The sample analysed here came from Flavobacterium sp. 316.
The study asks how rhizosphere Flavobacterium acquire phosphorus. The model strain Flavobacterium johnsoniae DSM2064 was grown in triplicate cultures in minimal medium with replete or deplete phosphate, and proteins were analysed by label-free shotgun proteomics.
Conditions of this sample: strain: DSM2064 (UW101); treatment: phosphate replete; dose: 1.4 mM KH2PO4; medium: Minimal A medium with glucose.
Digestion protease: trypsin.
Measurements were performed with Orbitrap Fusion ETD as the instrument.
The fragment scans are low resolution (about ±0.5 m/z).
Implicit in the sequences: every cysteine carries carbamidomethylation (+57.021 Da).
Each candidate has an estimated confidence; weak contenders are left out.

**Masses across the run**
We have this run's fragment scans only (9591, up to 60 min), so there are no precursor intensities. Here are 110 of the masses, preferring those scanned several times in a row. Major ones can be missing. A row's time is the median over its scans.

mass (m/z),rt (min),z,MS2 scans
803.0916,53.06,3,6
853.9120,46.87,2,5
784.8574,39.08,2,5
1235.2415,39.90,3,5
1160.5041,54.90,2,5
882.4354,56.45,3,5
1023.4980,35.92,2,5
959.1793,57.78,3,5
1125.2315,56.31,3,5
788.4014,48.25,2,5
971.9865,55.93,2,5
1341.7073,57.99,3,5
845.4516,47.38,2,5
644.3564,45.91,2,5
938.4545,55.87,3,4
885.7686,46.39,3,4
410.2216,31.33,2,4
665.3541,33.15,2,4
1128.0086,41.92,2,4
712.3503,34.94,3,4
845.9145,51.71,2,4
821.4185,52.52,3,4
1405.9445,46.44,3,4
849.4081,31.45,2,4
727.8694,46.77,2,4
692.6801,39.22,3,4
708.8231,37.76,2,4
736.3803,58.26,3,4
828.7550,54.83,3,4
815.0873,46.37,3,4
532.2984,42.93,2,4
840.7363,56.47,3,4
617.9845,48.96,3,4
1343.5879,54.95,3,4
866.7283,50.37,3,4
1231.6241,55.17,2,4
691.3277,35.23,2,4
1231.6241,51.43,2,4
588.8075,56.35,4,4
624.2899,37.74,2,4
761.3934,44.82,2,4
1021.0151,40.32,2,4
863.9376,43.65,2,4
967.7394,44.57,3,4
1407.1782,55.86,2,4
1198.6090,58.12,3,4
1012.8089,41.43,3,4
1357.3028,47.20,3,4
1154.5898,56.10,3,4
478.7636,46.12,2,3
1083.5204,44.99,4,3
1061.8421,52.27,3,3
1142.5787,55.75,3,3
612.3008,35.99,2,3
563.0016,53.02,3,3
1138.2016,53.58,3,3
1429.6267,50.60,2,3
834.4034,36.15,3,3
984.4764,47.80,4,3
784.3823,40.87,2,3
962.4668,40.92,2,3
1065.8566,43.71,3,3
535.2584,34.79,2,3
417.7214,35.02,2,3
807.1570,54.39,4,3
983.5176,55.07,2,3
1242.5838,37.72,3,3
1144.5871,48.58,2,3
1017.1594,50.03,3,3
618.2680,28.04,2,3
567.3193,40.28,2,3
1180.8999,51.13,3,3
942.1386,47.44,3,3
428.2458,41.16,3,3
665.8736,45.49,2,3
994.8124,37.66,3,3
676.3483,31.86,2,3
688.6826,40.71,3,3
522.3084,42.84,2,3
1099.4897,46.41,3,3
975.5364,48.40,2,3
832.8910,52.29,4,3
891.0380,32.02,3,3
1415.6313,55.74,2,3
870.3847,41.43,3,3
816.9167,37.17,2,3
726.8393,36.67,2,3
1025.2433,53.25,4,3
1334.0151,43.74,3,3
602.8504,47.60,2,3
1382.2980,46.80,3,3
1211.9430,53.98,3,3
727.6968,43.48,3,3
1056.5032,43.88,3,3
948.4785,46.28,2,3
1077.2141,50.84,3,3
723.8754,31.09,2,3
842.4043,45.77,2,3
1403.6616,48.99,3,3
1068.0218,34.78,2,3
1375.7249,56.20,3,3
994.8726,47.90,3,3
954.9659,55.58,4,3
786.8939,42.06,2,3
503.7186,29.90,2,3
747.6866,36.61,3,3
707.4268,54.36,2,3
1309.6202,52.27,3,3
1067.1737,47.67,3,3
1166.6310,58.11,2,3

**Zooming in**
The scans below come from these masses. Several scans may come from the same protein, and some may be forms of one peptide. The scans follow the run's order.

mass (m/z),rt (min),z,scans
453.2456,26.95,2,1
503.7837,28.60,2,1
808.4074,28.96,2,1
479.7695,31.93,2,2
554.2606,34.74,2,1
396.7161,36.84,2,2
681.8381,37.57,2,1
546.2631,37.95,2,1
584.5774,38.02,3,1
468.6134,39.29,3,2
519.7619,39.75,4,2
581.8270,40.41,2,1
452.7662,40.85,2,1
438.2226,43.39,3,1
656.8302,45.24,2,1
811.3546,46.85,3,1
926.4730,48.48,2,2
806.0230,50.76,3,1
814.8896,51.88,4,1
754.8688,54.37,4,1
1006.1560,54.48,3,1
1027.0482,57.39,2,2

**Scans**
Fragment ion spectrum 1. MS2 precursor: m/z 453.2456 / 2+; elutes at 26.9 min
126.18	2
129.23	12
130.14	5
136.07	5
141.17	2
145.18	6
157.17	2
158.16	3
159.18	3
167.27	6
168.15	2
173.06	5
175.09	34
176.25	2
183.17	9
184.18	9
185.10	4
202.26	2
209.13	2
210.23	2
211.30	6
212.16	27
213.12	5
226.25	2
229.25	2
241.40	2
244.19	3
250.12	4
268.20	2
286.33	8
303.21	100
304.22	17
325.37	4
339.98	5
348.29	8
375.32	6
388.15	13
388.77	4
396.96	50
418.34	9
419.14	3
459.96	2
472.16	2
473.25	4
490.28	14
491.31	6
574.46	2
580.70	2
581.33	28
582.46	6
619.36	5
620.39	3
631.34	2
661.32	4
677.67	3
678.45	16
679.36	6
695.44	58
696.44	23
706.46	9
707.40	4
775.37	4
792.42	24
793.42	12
Peak assignments: {"175.09": "y1 +R", "303.21": "y2 +K", "418.34": "y3 +D", "581.33": "y4 +Y", "695.44": "y5 +N", "348.29": "y5²⁺", "792.42": "y6 +P", "396.96": "y6²⁺", "211.30": "b2 +LP", "157.17": "y1-H2O", "158.16": "y1-NH3", "775.37": "y6-NH3", "183.17": "a2", "136.07": "immonium Y", "419.14": "y3 13C", "582.46": "y4 13C", "696.44": "y5 13C", "793.42": "y6 13C"}
Putative peptide: LPNYDKR (firm, 99%)
Protein: Uncharacterized protein (BB050_02755, A0AAC9GIQ8, Flavobacterium anhuiense)

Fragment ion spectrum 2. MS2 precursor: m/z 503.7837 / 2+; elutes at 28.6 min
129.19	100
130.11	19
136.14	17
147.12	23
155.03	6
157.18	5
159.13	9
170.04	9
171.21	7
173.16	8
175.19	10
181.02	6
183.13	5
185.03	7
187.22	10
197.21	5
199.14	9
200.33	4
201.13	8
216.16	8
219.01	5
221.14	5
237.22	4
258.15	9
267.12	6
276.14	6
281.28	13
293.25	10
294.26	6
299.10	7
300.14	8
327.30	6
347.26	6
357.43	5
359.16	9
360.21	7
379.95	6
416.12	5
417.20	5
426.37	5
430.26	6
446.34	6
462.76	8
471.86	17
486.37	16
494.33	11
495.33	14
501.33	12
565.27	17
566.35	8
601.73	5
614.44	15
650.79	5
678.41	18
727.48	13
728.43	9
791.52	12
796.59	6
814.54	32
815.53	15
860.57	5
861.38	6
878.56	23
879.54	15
Peak assignments: {"147.12": "y1 +K", "276.14": "y2 +E", "347.26": "y3 +A", "494.33": "y4 +M[Oxidation]", "565.27": "y5 +A", "678.41": "y6 +I", "791.52": "y7 +L", "878.56": "y8 +S", "216.16": "b2 +KS", "129.19": "y1-H2O", "258.15": "y2-H2O", "199.14": "b2-NH3", "566.35": "y5 13C", "879.54": "y8 13C"}
Putative peptide: KSLIAM[Oxidation]AEK (firm, 99%)
Protein: Branched-chain-amino-acid aminotransferase (NU08_0353, A0A444W5E2, Flavobacterium anhuiense)

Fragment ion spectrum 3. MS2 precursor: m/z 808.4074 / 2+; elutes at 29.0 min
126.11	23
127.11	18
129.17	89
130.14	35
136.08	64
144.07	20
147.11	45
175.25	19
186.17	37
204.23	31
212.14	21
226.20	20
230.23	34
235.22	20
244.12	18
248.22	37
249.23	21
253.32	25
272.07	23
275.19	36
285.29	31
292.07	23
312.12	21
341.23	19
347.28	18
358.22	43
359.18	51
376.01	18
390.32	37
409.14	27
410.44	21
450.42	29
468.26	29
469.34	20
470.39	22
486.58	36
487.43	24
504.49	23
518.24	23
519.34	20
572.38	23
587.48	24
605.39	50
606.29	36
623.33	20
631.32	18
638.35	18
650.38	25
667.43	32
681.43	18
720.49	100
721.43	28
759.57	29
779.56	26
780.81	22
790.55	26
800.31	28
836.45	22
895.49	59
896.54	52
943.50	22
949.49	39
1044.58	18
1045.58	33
Peak assignments: {"147.11": "y1 +K", "248.22": "y2 +T", "376.01": "y3 +Q", "504.49": "y4 +Q", "667.43": "y5 +Y", "943.50": "y7 +YL", "1044.58": "y8 +T", "572.38": "b7", "836.45": "b9 +TY", "949.49": "b10 +L", "129.17": "y1-H2O", "650.38": "y5-NH3", "312.12": "b5-H2O", "144.07": "a3", "136.08": "immonium Y"}
Putative peptide: GGGSANKTYLYQQTK (firm, 99%)
Protein: Fumarate hydratase class I (NU08_2947, A0A444VWW3, Flavobacterium anhuiense)

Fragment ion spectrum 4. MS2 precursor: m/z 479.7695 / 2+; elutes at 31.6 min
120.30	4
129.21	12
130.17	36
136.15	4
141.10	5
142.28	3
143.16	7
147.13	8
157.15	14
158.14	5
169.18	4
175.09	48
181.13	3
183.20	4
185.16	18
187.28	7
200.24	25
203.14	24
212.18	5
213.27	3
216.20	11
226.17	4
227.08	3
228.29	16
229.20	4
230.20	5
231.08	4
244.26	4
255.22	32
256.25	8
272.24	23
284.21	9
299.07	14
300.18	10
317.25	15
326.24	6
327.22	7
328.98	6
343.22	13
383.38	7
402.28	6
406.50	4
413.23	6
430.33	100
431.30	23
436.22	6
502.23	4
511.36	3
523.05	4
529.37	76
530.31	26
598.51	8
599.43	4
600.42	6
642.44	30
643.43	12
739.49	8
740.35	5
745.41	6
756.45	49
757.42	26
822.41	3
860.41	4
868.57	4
Peak assignments: {"175.09": "y1 +R", "317.25": "y3 +AA", "430.33": "y4 +I", "529.37": "y5 +V", "642.44": "b6", "157.15": "y1-H2O", "228.29": "y2-H2O", "169.18": "b2-H2O", "402.28": "a4", "431.30": "y4 13C", "530.31": "y5 13C", "643.43": "b6 13C"}
Putative peptide: EGKDVIAAR (good, 90%)
Protein: Outer membrane protein/protective antigen OMA87-like protein (NU08_1872, A0A444VZS6, Flavobacterium anhuiense)

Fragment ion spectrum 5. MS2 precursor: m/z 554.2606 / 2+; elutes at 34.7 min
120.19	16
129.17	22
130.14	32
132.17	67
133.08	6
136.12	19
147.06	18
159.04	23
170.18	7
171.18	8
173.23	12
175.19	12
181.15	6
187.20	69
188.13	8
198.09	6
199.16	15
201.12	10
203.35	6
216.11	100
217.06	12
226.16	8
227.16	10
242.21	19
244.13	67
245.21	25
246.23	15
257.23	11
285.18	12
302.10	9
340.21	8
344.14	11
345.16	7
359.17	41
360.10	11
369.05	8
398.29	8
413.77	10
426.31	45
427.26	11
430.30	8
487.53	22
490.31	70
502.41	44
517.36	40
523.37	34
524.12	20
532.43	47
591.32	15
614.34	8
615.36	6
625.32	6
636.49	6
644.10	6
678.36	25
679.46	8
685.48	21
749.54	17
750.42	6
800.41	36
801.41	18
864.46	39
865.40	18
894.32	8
Peak assignments: {"147.06": "y1 +K", "246.23": "y2 +V", "490.31": "y4 +PM[Oxidation]", "591.32": "y5 +T", "678.36": "y6 +S", "749.54": "y7 +A", "864.46": "y8 +D", "244.13": "b2 +GW", "359.17": "b3 +D", "430.30": "b4 +A", "517.36": "b5 +S", "129.17": "y1-H2O", "130.14": "y1-NH3", "226.16": "b2-H2O", "216.11": "a2", "159.04": "immonium W", "360.10": "b3 13C", "679.46": "y6 13C", "750.42": "y7 13C", "865.40": "y8 13C"}
Putative peptide: GWDASTPM[Oxidation]VK (firm, 99%)
Protein: SusE outer membrane protein (SAMN02927916_0524, A0ABY0L7E7, Flavobacterium anhuiense)

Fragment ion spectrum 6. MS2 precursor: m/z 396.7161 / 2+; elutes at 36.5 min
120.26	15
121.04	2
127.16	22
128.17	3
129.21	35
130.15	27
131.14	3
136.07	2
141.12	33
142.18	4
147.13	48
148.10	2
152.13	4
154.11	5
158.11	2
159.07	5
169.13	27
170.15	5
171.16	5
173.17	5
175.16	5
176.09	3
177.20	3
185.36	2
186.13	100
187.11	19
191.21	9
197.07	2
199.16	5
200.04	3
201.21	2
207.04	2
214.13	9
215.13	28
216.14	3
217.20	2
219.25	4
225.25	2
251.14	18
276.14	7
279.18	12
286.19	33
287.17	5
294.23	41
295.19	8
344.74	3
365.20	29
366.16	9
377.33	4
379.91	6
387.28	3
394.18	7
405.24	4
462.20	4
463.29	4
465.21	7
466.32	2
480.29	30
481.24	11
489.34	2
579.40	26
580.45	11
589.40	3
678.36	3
Peak assignments: {"147.13": "y1 +K", "294.23": "y2 +F", "365.20": "y3 +A", "480.29": "y4 +D", "579.40": "y5 +V", "678.36": "y6 +V", "214.13": "b2 +NV", "129.21": "y1-H2O", "463.29": "y4-NH3", "197.07": "b2-NH3", "186.13": "a2", "120.26": "immonium F", "366.16": "y3 13C", "580.45": "y5 13C"}
Putative peptide: NVVDAFK (good, 95%)
Protein: chitinase (NU08_0560, A0A444W5N3, Flavobacterium anhuiense)

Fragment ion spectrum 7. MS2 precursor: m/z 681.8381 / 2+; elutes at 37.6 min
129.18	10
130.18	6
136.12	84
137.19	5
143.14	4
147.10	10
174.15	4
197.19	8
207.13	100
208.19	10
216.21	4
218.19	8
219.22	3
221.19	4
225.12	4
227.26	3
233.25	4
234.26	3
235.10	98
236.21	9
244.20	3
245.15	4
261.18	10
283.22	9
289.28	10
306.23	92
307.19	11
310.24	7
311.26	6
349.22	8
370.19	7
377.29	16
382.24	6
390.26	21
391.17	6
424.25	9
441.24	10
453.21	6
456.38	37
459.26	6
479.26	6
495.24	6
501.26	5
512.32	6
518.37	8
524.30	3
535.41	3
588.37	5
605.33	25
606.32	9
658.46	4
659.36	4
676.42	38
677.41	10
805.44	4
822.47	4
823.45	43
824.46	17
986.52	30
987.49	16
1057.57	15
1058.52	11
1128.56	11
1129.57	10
Peak assignments: {"147.10": "y1 +K", "218.19": "y2 +A", "390.26": "y4 +AT", "518.37": "y5 +Q", "605.33": "y6 +S", "676.42": "y7 +A", "823.45": "y8 +F", "986.52": "y9 +Y", "1057.57": "y10 +A", "1128.56": "y11 +A", "235.10": "b2 +AY", "306.23": "b3 +A", "377.29": "b4 +A", "129.18": "y1-H2O", "501.26": "y5-NH3", "588.37": "y6-NH3", "658.46": "y7-H2O", "805.44": "y8-H2O", "207.13": "a2", "349.22": "a4", "512.32": "a5", "136.12": "immonium Y", "391.17": "y4 13C", "606.32": "y6 13C", "677.41": "y7 13C", "824.46": "y8 13C", "987.49": "y9 13C", "1058.52": "y10 13C"}
Putative peptide: AYAAYFASQATAK (firm, 99%)
Protein: chitinase (NU08_0560, A0A444W5N3, Flavobacterium anhuiense)

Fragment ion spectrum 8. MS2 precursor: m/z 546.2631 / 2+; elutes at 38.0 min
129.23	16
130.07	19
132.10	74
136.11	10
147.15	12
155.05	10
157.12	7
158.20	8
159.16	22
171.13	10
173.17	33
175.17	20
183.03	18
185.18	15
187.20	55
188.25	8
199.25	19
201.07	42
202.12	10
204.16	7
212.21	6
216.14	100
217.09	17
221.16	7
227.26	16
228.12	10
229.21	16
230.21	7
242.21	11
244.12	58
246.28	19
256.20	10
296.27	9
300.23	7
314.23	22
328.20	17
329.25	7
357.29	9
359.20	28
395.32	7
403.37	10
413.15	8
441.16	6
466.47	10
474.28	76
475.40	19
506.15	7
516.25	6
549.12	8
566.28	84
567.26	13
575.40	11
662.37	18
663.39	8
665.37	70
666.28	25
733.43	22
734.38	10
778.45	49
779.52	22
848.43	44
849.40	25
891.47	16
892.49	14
Against scan 5, this peptide measures about 15.99 Da lighter. Recurring here: that scan's b2, b3, y1 and y2. Shifted by that mass: that scan's y4 to 474.28, y5 to 575.40, y6 to 662.37, y7 to 733.43, y8 to 848.43.
Peak assignments: {"147.15": "y1 +K", "246.28": "y2 +V", "474.28": "y4 +PM", "575.40": "y5 +T", "662.37": "y6 +S", "733.43": "y7 +A", "848.43": "y8 +D", "244.12": "b2 +GW", "359.20": "b3 +D", "130.07": "y1-NH3", "229.21": "y2-NH3", "413.15": "b4-NH3", "216.14": "a2", "159.16": "immonium W", "475.40": "y4 13C", "663.39": "y6 13C", "734.38": "y7 13C", "849.40": "y8 13C"}
Putative peptide: GWDASTPMVK (firm, 99%)
Protein: SusE outer membrane protein (SAMN02927916_0524, A0ABY0L7E7, Flavobacterium anhuiense)

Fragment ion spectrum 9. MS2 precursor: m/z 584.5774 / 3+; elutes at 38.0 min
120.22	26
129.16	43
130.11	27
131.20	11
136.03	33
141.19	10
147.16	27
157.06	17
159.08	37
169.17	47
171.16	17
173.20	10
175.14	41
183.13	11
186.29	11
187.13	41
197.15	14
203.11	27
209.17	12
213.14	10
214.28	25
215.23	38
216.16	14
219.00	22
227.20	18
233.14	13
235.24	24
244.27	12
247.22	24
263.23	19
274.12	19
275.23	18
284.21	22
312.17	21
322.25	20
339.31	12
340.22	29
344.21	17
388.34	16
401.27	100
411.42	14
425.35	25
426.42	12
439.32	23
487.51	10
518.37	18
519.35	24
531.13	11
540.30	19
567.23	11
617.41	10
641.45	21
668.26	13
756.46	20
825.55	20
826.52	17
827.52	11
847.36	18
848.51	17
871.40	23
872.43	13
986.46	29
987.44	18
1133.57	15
Peak assignments: no ion series assigned
Putative peptide: unassigned

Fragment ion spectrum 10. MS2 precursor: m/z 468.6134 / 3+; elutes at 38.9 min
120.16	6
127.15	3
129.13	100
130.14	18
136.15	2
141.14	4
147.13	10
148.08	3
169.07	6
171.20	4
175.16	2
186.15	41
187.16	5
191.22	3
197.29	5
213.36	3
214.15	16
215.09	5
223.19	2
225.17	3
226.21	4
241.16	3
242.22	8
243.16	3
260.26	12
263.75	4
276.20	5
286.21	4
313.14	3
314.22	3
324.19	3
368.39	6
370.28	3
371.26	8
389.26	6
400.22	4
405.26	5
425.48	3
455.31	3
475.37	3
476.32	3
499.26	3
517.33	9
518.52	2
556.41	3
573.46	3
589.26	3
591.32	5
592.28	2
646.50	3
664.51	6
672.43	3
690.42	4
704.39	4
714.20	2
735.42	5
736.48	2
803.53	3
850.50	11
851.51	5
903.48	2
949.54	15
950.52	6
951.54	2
Peak assignments: {"147.13": "y1 +K", "260.26": "y2 +L", "389.26": "y3 +E", "517.33": "y4 +K", "664.51": "y5 +F", "735.42": "y6 +A", "368.39": "y6²⁺", "850.50": "y7 +D", "949.54": "y8 +V", "475.37": "y8²⁺", "455.31": "b4", "129.13": "y1-H2O", "225.17": "b2-NH3", "214.15": "a2", "120.16": "immonium F", "518.52": "y4 13C", "736.48": "y6 13C", "851.51": "y7 13C", "950.52": "y8 13C"}
Putative peptide: LKNVVDAFKELK (firm, 99%)
Protein: chitinase (NU08_0560, A0A444W5N3, Flavobacterium anhuiense)

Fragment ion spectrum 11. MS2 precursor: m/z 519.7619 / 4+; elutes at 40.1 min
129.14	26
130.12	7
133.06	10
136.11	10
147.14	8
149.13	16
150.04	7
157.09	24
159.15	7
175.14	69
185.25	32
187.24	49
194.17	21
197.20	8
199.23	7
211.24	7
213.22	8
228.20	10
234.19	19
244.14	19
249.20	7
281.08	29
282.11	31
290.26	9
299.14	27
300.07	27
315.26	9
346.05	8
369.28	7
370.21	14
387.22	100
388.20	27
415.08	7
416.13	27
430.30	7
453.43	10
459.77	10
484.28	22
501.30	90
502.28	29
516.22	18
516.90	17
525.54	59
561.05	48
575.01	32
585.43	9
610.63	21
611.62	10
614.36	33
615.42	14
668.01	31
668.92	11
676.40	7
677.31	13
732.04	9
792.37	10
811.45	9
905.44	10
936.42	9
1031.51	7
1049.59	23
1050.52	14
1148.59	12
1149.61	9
Peak assignments: no ion series assigned
Putative peptide: not identified

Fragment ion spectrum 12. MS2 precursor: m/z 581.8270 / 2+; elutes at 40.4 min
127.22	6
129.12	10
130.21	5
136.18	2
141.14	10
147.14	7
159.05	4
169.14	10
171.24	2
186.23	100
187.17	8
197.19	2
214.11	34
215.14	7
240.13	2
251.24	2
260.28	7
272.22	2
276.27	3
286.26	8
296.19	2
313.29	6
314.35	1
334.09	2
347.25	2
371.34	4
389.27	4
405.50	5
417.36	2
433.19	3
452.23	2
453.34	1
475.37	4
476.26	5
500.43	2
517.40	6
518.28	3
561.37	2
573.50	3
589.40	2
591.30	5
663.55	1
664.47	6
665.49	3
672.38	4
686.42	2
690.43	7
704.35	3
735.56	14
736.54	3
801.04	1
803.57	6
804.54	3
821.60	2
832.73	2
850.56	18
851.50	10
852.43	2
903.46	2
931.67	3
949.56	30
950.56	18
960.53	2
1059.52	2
Relative to scan 10, the neutral mass is about 241.18 Da lighter. The peaks in common include that scan's y2, y3, y4, y5, y6, y7, y8 and y8²⁺. Shifted by that mass: scan 10's b4 to 214.11 (b2 here).
Peak assignments: {"147.14": "y1 +K", "260.28": "y2 +L", "389.27": "y3 +E", "517.40": "y4 +K", "664.47": "y5 +F", "735.56": "y6 +A", "850.56": "y7 +D", "949.56": "y8 +V", "475.37": "y8²⁺", "214.11": "b2 +NV", "313.29": "b3 +V", "903.46": "b8", "129.12": "y1-H2O", "371.34": "y3-H2O", "931.67": "y8-H2O", "197.19": "b2-NH3", "296.19": "b3-NH3", "186.23": "a2", "665.49": "y5 13C", "736.54": "y6 13C", "851.50": "y7 13C", "950.56": "y8 13C"}
Putative peptide: NVVDAFKELK (firm, 99%)
Protein: chitinase (NU08_0560, A0A444W5N3, Flavobacterium anhuiense)

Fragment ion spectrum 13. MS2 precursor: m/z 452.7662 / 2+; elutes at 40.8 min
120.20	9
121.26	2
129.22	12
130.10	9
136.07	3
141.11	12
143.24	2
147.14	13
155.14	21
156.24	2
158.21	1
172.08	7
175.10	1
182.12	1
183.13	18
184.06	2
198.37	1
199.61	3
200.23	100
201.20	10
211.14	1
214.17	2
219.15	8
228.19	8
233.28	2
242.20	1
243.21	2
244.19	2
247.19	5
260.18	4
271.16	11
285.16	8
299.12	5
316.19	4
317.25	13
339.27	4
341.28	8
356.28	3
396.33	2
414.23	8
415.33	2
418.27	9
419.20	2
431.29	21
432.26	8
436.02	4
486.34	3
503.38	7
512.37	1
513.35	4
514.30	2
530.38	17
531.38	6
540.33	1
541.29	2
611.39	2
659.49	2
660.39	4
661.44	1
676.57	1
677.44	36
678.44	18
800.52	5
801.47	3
Peak assignments: {"147.14": "y1 +K", "260.18": "y2 +L", "317.25": "y3 +G", "431.29": "y4 +N", "530.38": "y5 +V", "677.44": "y6 +F", "339.27": "y6²⁺", "228.19": "b2 +NI", "129.22": "y1-H2O", "414.23": "y4-NH3", "513.35": "y5-NH3", "660.39": "y6-NH3", "200.23": "a2", "120.20": "immonium F", "415.33": "y4-NH3 13C", "432.26": "y4 13C", "514.30": "y5-NH3 13C", "531.38": "y5 13C", "661.44": "y6-NH3 13C", "678.44": "y6 13C"}
Putative peptide: NIFVNGLK (firm, 99%)
Protein: chitinase (NU08_0560, A0A444W5N3, Flavobacterium anhuiense)

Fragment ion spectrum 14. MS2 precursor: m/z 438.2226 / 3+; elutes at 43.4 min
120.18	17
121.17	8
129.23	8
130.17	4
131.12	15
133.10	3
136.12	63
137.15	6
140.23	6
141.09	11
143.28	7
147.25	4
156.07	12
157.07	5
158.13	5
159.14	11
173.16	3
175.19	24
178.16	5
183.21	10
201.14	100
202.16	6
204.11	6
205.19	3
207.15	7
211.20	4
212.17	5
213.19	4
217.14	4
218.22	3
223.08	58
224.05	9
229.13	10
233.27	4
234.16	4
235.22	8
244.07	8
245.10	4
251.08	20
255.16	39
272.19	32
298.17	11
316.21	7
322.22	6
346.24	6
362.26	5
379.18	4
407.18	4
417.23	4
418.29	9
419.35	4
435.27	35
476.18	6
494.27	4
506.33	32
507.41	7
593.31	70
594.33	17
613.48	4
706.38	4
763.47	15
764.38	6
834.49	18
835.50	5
Peak assignments: {"175.19": "y1 +R", "272.19": "y2 +P", "435.27": "y3 +Y", "506.33": "y4 +A", "593.31": "y5 +S", "706.38": "y6 +I", "763.47": "y7 +G", "834.49": "y8 +A", "229.13": "b2 +DI", "316.21": "b3 +S", "158.13": "y1-NH3", "255.16": "y2-NH3", "417.23": "y3-H2O", "211.20": "b2-H2O", "298.17": "b3-H2O", "201.14": "a2", "136.12": "immonium Y", "507.41": "y4 13C", "594.33": "y5 13C", "764.38": "y7 13C", "835.50": "y8 13C"}
Putative peptide: DISYAGISAYPR (firm, 99%)
Protein: chitinase (NU08_0560, A0A444W5N3, Flavobacterium anhuiense)

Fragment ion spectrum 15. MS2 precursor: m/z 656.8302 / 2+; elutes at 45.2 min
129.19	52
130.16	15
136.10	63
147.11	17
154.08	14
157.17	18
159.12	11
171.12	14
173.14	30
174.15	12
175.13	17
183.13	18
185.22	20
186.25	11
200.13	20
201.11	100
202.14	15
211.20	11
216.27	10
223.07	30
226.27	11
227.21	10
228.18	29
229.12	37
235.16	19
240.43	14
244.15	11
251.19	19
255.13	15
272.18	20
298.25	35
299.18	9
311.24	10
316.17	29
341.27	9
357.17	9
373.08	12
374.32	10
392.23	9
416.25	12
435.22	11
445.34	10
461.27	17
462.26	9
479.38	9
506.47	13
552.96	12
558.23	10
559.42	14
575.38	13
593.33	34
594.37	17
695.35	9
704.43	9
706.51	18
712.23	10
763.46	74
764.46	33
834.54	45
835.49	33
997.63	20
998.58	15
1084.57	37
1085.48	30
The same neutral mass as scan 14, in a different charge state, but 2 min later. Recurring here: that scan's b3, y1, y2, y3, y5, y6, y7 and y8.
Peak assignments: {"175.13": "y1 +R", "272.18": "y2 +P", "435.22": "y3 +Y", "593.33": "y5 +SA", "706.51": "y6 +I", "763.46": "y7 +G", "834.54": "y8 +A", "997.63": "y9 +Y", "1084.57": "y10 +S", "229.12": "b2 +DI", "316.17": "b3 +S", "479.38": "b4 +Y", "157.17": "y1-H2O", "255.13": "y2-NH3", "211.20": "b2-H2O", "298.25": "b3-H2O", "461.27": "b4-H2O", "201.11": "a2", "136.10": "immonium Y", "594.37": "y5 13C", "764.46": "y7 13C", "998.58": "y9 13C", "1085.48": "y10 13C"}
Putative peptide: DISYAGISAYPR (firm, 99%)
Protein: chitinase (NU08_0560, A0A444W5N3, Flavobacterium anhuiense)

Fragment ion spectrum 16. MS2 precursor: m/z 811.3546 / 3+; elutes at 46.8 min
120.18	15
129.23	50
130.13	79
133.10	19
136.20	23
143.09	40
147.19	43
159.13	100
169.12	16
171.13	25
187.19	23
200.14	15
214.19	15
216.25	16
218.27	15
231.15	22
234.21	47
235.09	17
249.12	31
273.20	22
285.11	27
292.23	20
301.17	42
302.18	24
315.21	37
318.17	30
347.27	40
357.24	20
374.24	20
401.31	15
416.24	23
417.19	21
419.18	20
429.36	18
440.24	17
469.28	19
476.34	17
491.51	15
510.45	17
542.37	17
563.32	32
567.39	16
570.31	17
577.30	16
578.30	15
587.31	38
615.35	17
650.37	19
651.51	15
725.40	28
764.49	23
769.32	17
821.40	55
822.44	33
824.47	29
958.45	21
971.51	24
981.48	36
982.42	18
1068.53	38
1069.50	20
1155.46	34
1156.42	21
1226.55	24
Peak assignments: {"147.19": "y1 +K", "234.21": "y2 +S", "347.27": "y3 +L", "476.34": "y4 +E", "563.32": "y5 +S", "650.37": "y6 +S", "821.40": "y8 +GN", "981.48": "y9 +C", "491.51": "y9²⁺", "1068.53": "y10 +S", "1155.46": "y11 +S", "1226.55": "y12 +A", "171.13": "b2 +GL", "318.17": "b3 +M[Oxidation]", "419.18": "b4 +T", "130.13": "y1-NH3", "216.25": "y2-H2O", "587.31": "b5-H2O", "143.09": "a2", "577.30": "a5", "764.49": "y7 or y14²⁺", "159.13": "immonium W", "822.44": "y8 13C", "982.42": "y9 13C", "1069.50": "y10 13C", "1156.42": "y11 13C"}
Putative peptide: GLM[Oxidation]TWSVNWDASSCGNSSELSK (firm, 99%)
Protein: chitinase (NU08_0560, A0A444W5N3, Flavobacterium anhuiense)

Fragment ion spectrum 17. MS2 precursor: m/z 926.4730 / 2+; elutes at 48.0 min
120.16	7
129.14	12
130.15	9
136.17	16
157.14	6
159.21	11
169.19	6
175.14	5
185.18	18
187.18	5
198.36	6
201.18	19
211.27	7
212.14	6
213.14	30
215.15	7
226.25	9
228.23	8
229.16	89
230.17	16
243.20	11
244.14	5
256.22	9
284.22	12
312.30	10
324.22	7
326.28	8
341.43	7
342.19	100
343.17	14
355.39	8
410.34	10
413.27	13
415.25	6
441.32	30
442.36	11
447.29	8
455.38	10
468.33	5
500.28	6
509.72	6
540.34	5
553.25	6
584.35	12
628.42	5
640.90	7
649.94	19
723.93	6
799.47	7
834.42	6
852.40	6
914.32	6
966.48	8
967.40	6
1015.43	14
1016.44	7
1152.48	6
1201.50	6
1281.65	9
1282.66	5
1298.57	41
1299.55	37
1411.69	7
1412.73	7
Peak assignments: {"447.29": "y3 +NWK", "584.35": "y4 +H", "799.47": "y6 +NT", "914.32": "y7 +D", "1015.43": "y8 +T", "1201.50": "y9 +W", "1298.57": "y10 +P", "649.94": "y10²⁺", "1411.69": "y11 +L", "229.16": "b2 +VE", "342.19": "b3 +I", "441.32": "b4 +V", "129.14": "y1-H2O", "1281.65": "y10-NH3", "640.90": "y10-H2O²⁺", "211.27": "b2-H2O", "324.22": "b3-H2O", "201.18": "a2", "413.27": "a4", "159.21": "immonium W", "442.36": "b4 13C", "1016.44": "y8 13C", "1282.66": "y10-NH3 13C", "1299.55": "y10 13C", "1412.73": "y11 13C"}
Putative peptide: VEIVLPWTDNTHNWK (firm, 99%)
Protein: chitinase (NU08_0560, A0A444W5N3, Flavobacterium anhuiense)

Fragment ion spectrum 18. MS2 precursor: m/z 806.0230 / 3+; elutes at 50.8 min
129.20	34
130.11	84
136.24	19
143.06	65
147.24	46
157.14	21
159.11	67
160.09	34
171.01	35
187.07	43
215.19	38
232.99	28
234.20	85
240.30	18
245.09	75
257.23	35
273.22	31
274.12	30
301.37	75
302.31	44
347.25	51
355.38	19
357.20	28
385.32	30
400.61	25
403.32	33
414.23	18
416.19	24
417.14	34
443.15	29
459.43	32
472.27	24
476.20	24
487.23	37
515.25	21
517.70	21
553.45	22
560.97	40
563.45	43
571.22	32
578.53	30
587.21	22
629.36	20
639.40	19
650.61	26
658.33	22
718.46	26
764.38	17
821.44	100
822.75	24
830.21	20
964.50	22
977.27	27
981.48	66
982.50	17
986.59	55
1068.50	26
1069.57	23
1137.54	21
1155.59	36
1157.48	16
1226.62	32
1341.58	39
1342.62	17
Compared with scan 16, the neutral mass is about 15.99 Da lighter. Recurring here: that scan's y3, y4, y5, y8, y9, y10, y11 and y12. Shifted by that mass: that scan's b4 to 403.32.
Peak assignments: {"147.24": "y1 +K", "234.20": "y2 +S", "347.25": "y3 +L", "476.20": "y4 +E", "563.45": "y5 +S", "821.44": "y8 +GNS", "981.48": "y9 +C", "1068.50": "y10 +S", "1155.59": "y11 +S", "578.53": "y11²⁺", "1226.62": "y12 +A", "1341.58": "y13 +D", "403.32": "b4", "718.46": "b13²⁺", "129.20": "y1-H2O", "964.50": "y9-NH3", "1137.54": "y11-H2O", "385.32": "b4-H2O", "658.33": "b6-H2O", "764.38": "y7 or y14²⁺", "159.11": "immonium W", "982.50": "y9 13C", "1342.62": "y13 13C"}
Putative peptide: GLMTWSVNWDASSCGNSSELSK (firm, 99%)
Protein: chitinase (NU08_0560, A0A444W5N3, Flavobacterium anhuiense)

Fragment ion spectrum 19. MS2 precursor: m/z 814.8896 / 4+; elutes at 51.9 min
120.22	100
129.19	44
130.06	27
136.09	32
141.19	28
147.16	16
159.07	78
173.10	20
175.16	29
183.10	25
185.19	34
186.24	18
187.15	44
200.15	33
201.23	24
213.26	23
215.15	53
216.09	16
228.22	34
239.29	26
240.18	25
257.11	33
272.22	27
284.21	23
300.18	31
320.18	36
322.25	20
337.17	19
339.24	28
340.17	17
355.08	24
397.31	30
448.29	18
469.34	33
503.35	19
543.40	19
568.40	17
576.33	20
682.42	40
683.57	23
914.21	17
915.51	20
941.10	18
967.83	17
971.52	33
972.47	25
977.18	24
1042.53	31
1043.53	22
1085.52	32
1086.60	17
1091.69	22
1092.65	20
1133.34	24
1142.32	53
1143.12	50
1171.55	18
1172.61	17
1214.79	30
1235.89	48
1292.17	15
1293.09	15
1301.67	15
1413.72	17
Peak assignments: {"175.16": "y1 +R", "322.25": "y2 +F", "469.34": "y3 +F", "568.40": "y4 +V", "682.42": "y5 +N", "971.52": "y8 +GTM", "1042.53": "y9 +A", "1171.55": "y10 +E", "1413.72": "y12 +LE", "941.10": "y16²⁺", "1091.69": "y19²⁺ +DDA", "1142.32": "y20²⁺ +T", "173.10": "b2 +DG", "320.18": "b3 +F", "448.29": "b4 +Q", "576.33": "b5 +Q", "120.22": "immonium F", "159.07": "immonium W", "683.57": "y5 13C", "972.47": "y8 13C"}
Putative peptide: DGFQQVIWTDDATHTKLEEAGTMNVFFR (firm, 99%)
Protein: Branched-chain-amino-acid aminotransferase (NU08_0353, A0A444W5E2, Flavobacterium anhuiense)

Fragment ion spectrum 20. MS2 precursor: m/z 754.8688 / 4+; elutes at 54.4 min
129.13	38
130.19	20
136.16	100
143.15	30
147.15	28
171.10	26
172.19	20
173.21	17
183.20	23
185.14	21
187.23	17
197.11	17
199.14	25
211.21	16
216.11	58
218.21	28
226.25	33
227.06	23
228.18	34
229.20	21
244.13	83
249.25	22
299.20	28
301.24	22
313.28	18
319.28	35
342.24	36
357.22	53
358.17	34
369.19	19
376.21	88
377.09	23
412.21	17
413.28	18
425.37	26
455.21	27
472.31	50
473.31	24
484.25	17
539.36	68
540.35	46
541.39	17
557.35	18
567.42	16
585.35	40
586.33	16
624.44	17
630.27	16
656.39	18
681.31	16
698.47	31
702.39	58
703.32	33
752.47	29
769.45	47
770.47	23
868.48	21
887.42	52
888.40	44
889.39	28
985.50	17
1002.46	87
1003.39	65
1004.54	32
Peak assignments: {"147.15": "y1 +K", "218.21": "y2 +A", "319.28": "y3 +T", "376.21": "y4 +G", "539.36": "y5 +Y", "702.39": "y6 +Y", "887.42": "y8 +GQ", "1002.46": "y9 +D", "244.13": "b2 +NE", "357.22": "b3 +L", "472.31": "b4 +D", "585.35": "b5 +L", "698.47": "b6 +L", "769.45": "b7 +A", "868.48": "b8 +V", "129.13": "y1-H2O", "301.24": "y3-H2O", "985.50": "y9-NH3", "455.21": "b4-NH3", "567.42": "b5-H2O", "752.47": "b7-NH3", "216.11": "a2", "557.35": "a5", "136.16": "immonium Y", "377.09": "y4 13C", "586.33": "b5 13C", "703.32": "y6 13C", "770.47": "b7 13C", "1003.39": "y9 13C"}
Putative peptide: NELDLLAVQLYNTGGENGLDGQYYGTAK (firm, 99%)
Protein: chitinase (NU08_0560, A0A444W5N3, Flavobacterium anhuiense)

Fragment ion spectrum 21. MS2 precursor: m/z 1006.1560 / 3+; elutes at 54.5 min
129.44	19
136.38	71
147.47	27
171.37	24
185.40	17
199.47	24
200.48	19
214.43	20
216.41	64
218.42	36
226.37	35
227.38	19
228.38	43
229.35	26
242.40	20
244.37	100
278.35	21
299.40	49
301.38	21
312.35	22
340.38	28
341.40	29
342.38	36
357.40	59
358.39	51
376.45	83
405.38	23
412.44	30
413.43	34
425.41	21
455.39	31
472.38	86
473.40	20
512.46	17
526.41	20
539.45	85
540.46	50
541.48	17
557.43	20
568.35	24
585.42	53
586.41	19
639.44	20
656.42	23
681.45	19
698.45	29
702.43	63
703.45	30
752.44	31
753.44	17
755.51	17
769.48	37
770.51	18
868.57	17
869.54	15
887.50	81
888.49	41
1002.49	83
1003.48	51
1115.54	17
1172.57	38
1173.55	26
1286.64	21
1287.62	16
Same neutral mass as scan 20, at another charge and at about the same time. The peaks in common include that scan's b8, y1, y2, y4, y5, y6, y8 and y9.
Peak assignments: {"147.47": "y1 +K", "218.42": "y2 +A", "376.45": "y4 +GT", "539.45": "y5 +Y", "702.43": "y6 +Y", "887.50": "y8 +GQ", "1002.49": "y9 +D", "1115.54": "y10 +L", "1172.57": "y11 +G", "1286.64": "y12 +N", "244.37": "b2 +NE", "357.40": "b3 +L", "472.38": "b4 +D", "585.42": "b5 +L", "698.45": "b6 +L", "769.48": "b7 +A", "868.57": "b8 +V", "301.38": "y3-H2O", "340.38": "b3-NH3", "568.35": "b5-NH3", "681.45": "b6-NH3", "216.41": "a2", "557.43": "a5", "136.38": "immonium Y", "473.40": "b4 13C", "586.41": "b5 13C", "703.45": "y6 13C", "770.51": "b7 13C", "888.49": "y8 13C", "1003.48": "y9 13C", "1173.55": "y11 13C", "1287.62": "y12 13C"}
Putative peptide: NELDLLAVQLYNTGGENGLDGQYYGTAK (firm, 99%)
Protein: chitinase (NU08_0560, A0A444W5N3, Flavobacterium anhuiense)

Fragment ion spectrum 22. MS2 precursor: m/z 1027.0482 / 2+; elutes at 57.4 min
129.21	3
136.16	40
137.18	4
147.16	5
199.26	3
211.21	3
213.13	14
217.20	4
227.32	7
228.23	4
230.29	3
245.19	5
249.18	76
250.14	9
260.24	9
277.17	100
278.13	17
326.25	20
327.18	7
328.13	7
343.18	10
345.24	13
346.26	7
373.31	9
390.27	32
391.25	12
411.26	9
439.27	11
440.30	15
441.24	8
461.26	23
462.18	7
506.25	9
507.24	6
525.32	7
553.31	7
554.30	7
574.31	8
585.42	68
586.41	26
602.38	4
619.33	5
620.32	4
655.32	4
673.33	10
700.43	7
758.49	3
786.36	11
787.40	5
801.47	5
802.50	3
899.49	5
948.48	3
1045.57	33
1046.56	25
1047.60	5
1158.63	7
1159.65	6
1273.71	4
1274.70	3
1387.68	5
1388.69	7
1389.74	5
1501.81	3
Peak assignments: no ion series assigned
Putative peptide: unidentified

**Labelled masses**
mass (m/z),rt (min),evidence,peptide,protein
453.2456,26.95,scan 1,LPNYDKR,Uncharacterized protein (A0AAC9GIQ8)
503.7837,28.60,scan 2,KSLIAM[Oxidation]AEK,Branched-chain-amino-acid aminotransferase (A0A444W5E2)
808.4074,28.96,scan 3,GGGSANKTYLYQQTK,Fumarate hydratase class I (A0A444VWW3)
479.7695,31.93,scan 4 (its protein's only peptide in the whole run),EGKDVIAAR,Outer membrane protein/protective antigen OMA87-like protein (A0A444VZS6) (rests on one peptide)
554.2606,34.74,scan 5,GWDASTPM[Oxidation]VK,SusE outer membrane protein (A0ABY0L7E7)
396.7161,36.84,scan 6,NVVDAFK,chitinase (A0A444W5N3)
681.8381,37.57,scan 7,AYAAYFASQATAK,chitinase (A0A444W5N3)
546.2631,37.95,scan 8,GWDASTPMVK,SusE outer membrane protein (A0ABY0L7E7)
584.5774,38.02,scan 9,no label,-
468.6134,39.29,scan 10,LKNVVDAFKELK,chitinase (A0A444W5N3)
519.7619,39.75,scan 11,no label,-
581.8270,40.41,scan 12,NVVDAFKELK,chitinase (A0A444W5N3)
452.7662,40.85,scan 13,NIFVNGLK,chitinase (A0A444W5N3)
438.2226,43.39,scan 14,DISYAGISAYPR,chitinase (A0A444W5N3)
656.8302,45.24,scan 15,DISYAGISAYPR,chitinase (A0A444W5N3)
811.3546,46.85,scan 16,GLM[Oxidation]TWSVNWDASSCGNSSELSK,chitinase (A0A444W5N3)
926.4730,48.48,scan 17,VEIVLPWTDNTHNWK,chitinase (A0A444W5N3)
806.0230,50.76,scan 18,GLMTWSVNWDASSCGNSSELSK,chitinase (A0A444W5N3)
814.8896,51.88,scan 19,DGFQQVIWTDDATHTKLEEAGTMNVFFR,Branched-chain-amino-acid aminotransferase (A0A444W5E2)
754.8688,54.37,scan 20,NELDLLAVQLYNTGGENGLDGQYYGTAK,chitinase (A0A444W5N3)
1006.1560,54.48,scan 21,NELDLLAVQLYNTGGENGLDGQYYGTAK,chitinase (A0A444W5N3)
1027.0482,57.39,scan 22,no label,-

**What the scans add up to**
- Scans 2 and 19: 2 peptides of Branched-chain-amino-acid aminotransferase (NU08_0353, A0A444W5E2, Flavobacterium anhuiense). These scans cover residues 215-242 and 263-271 of its 356 residues.
- Scans 6, 7, 10, 12, 13, 14, 15, 16, 17, 18, 20 and 21: 9 peptides of chitinase (NU08_0560, A0A444W5N3, Flavobacterium anhuiense). These scans cover residues 850-864, 1241-1248, 1277-1300, 1341-1368 and 1453-1487 of its 1578 residues.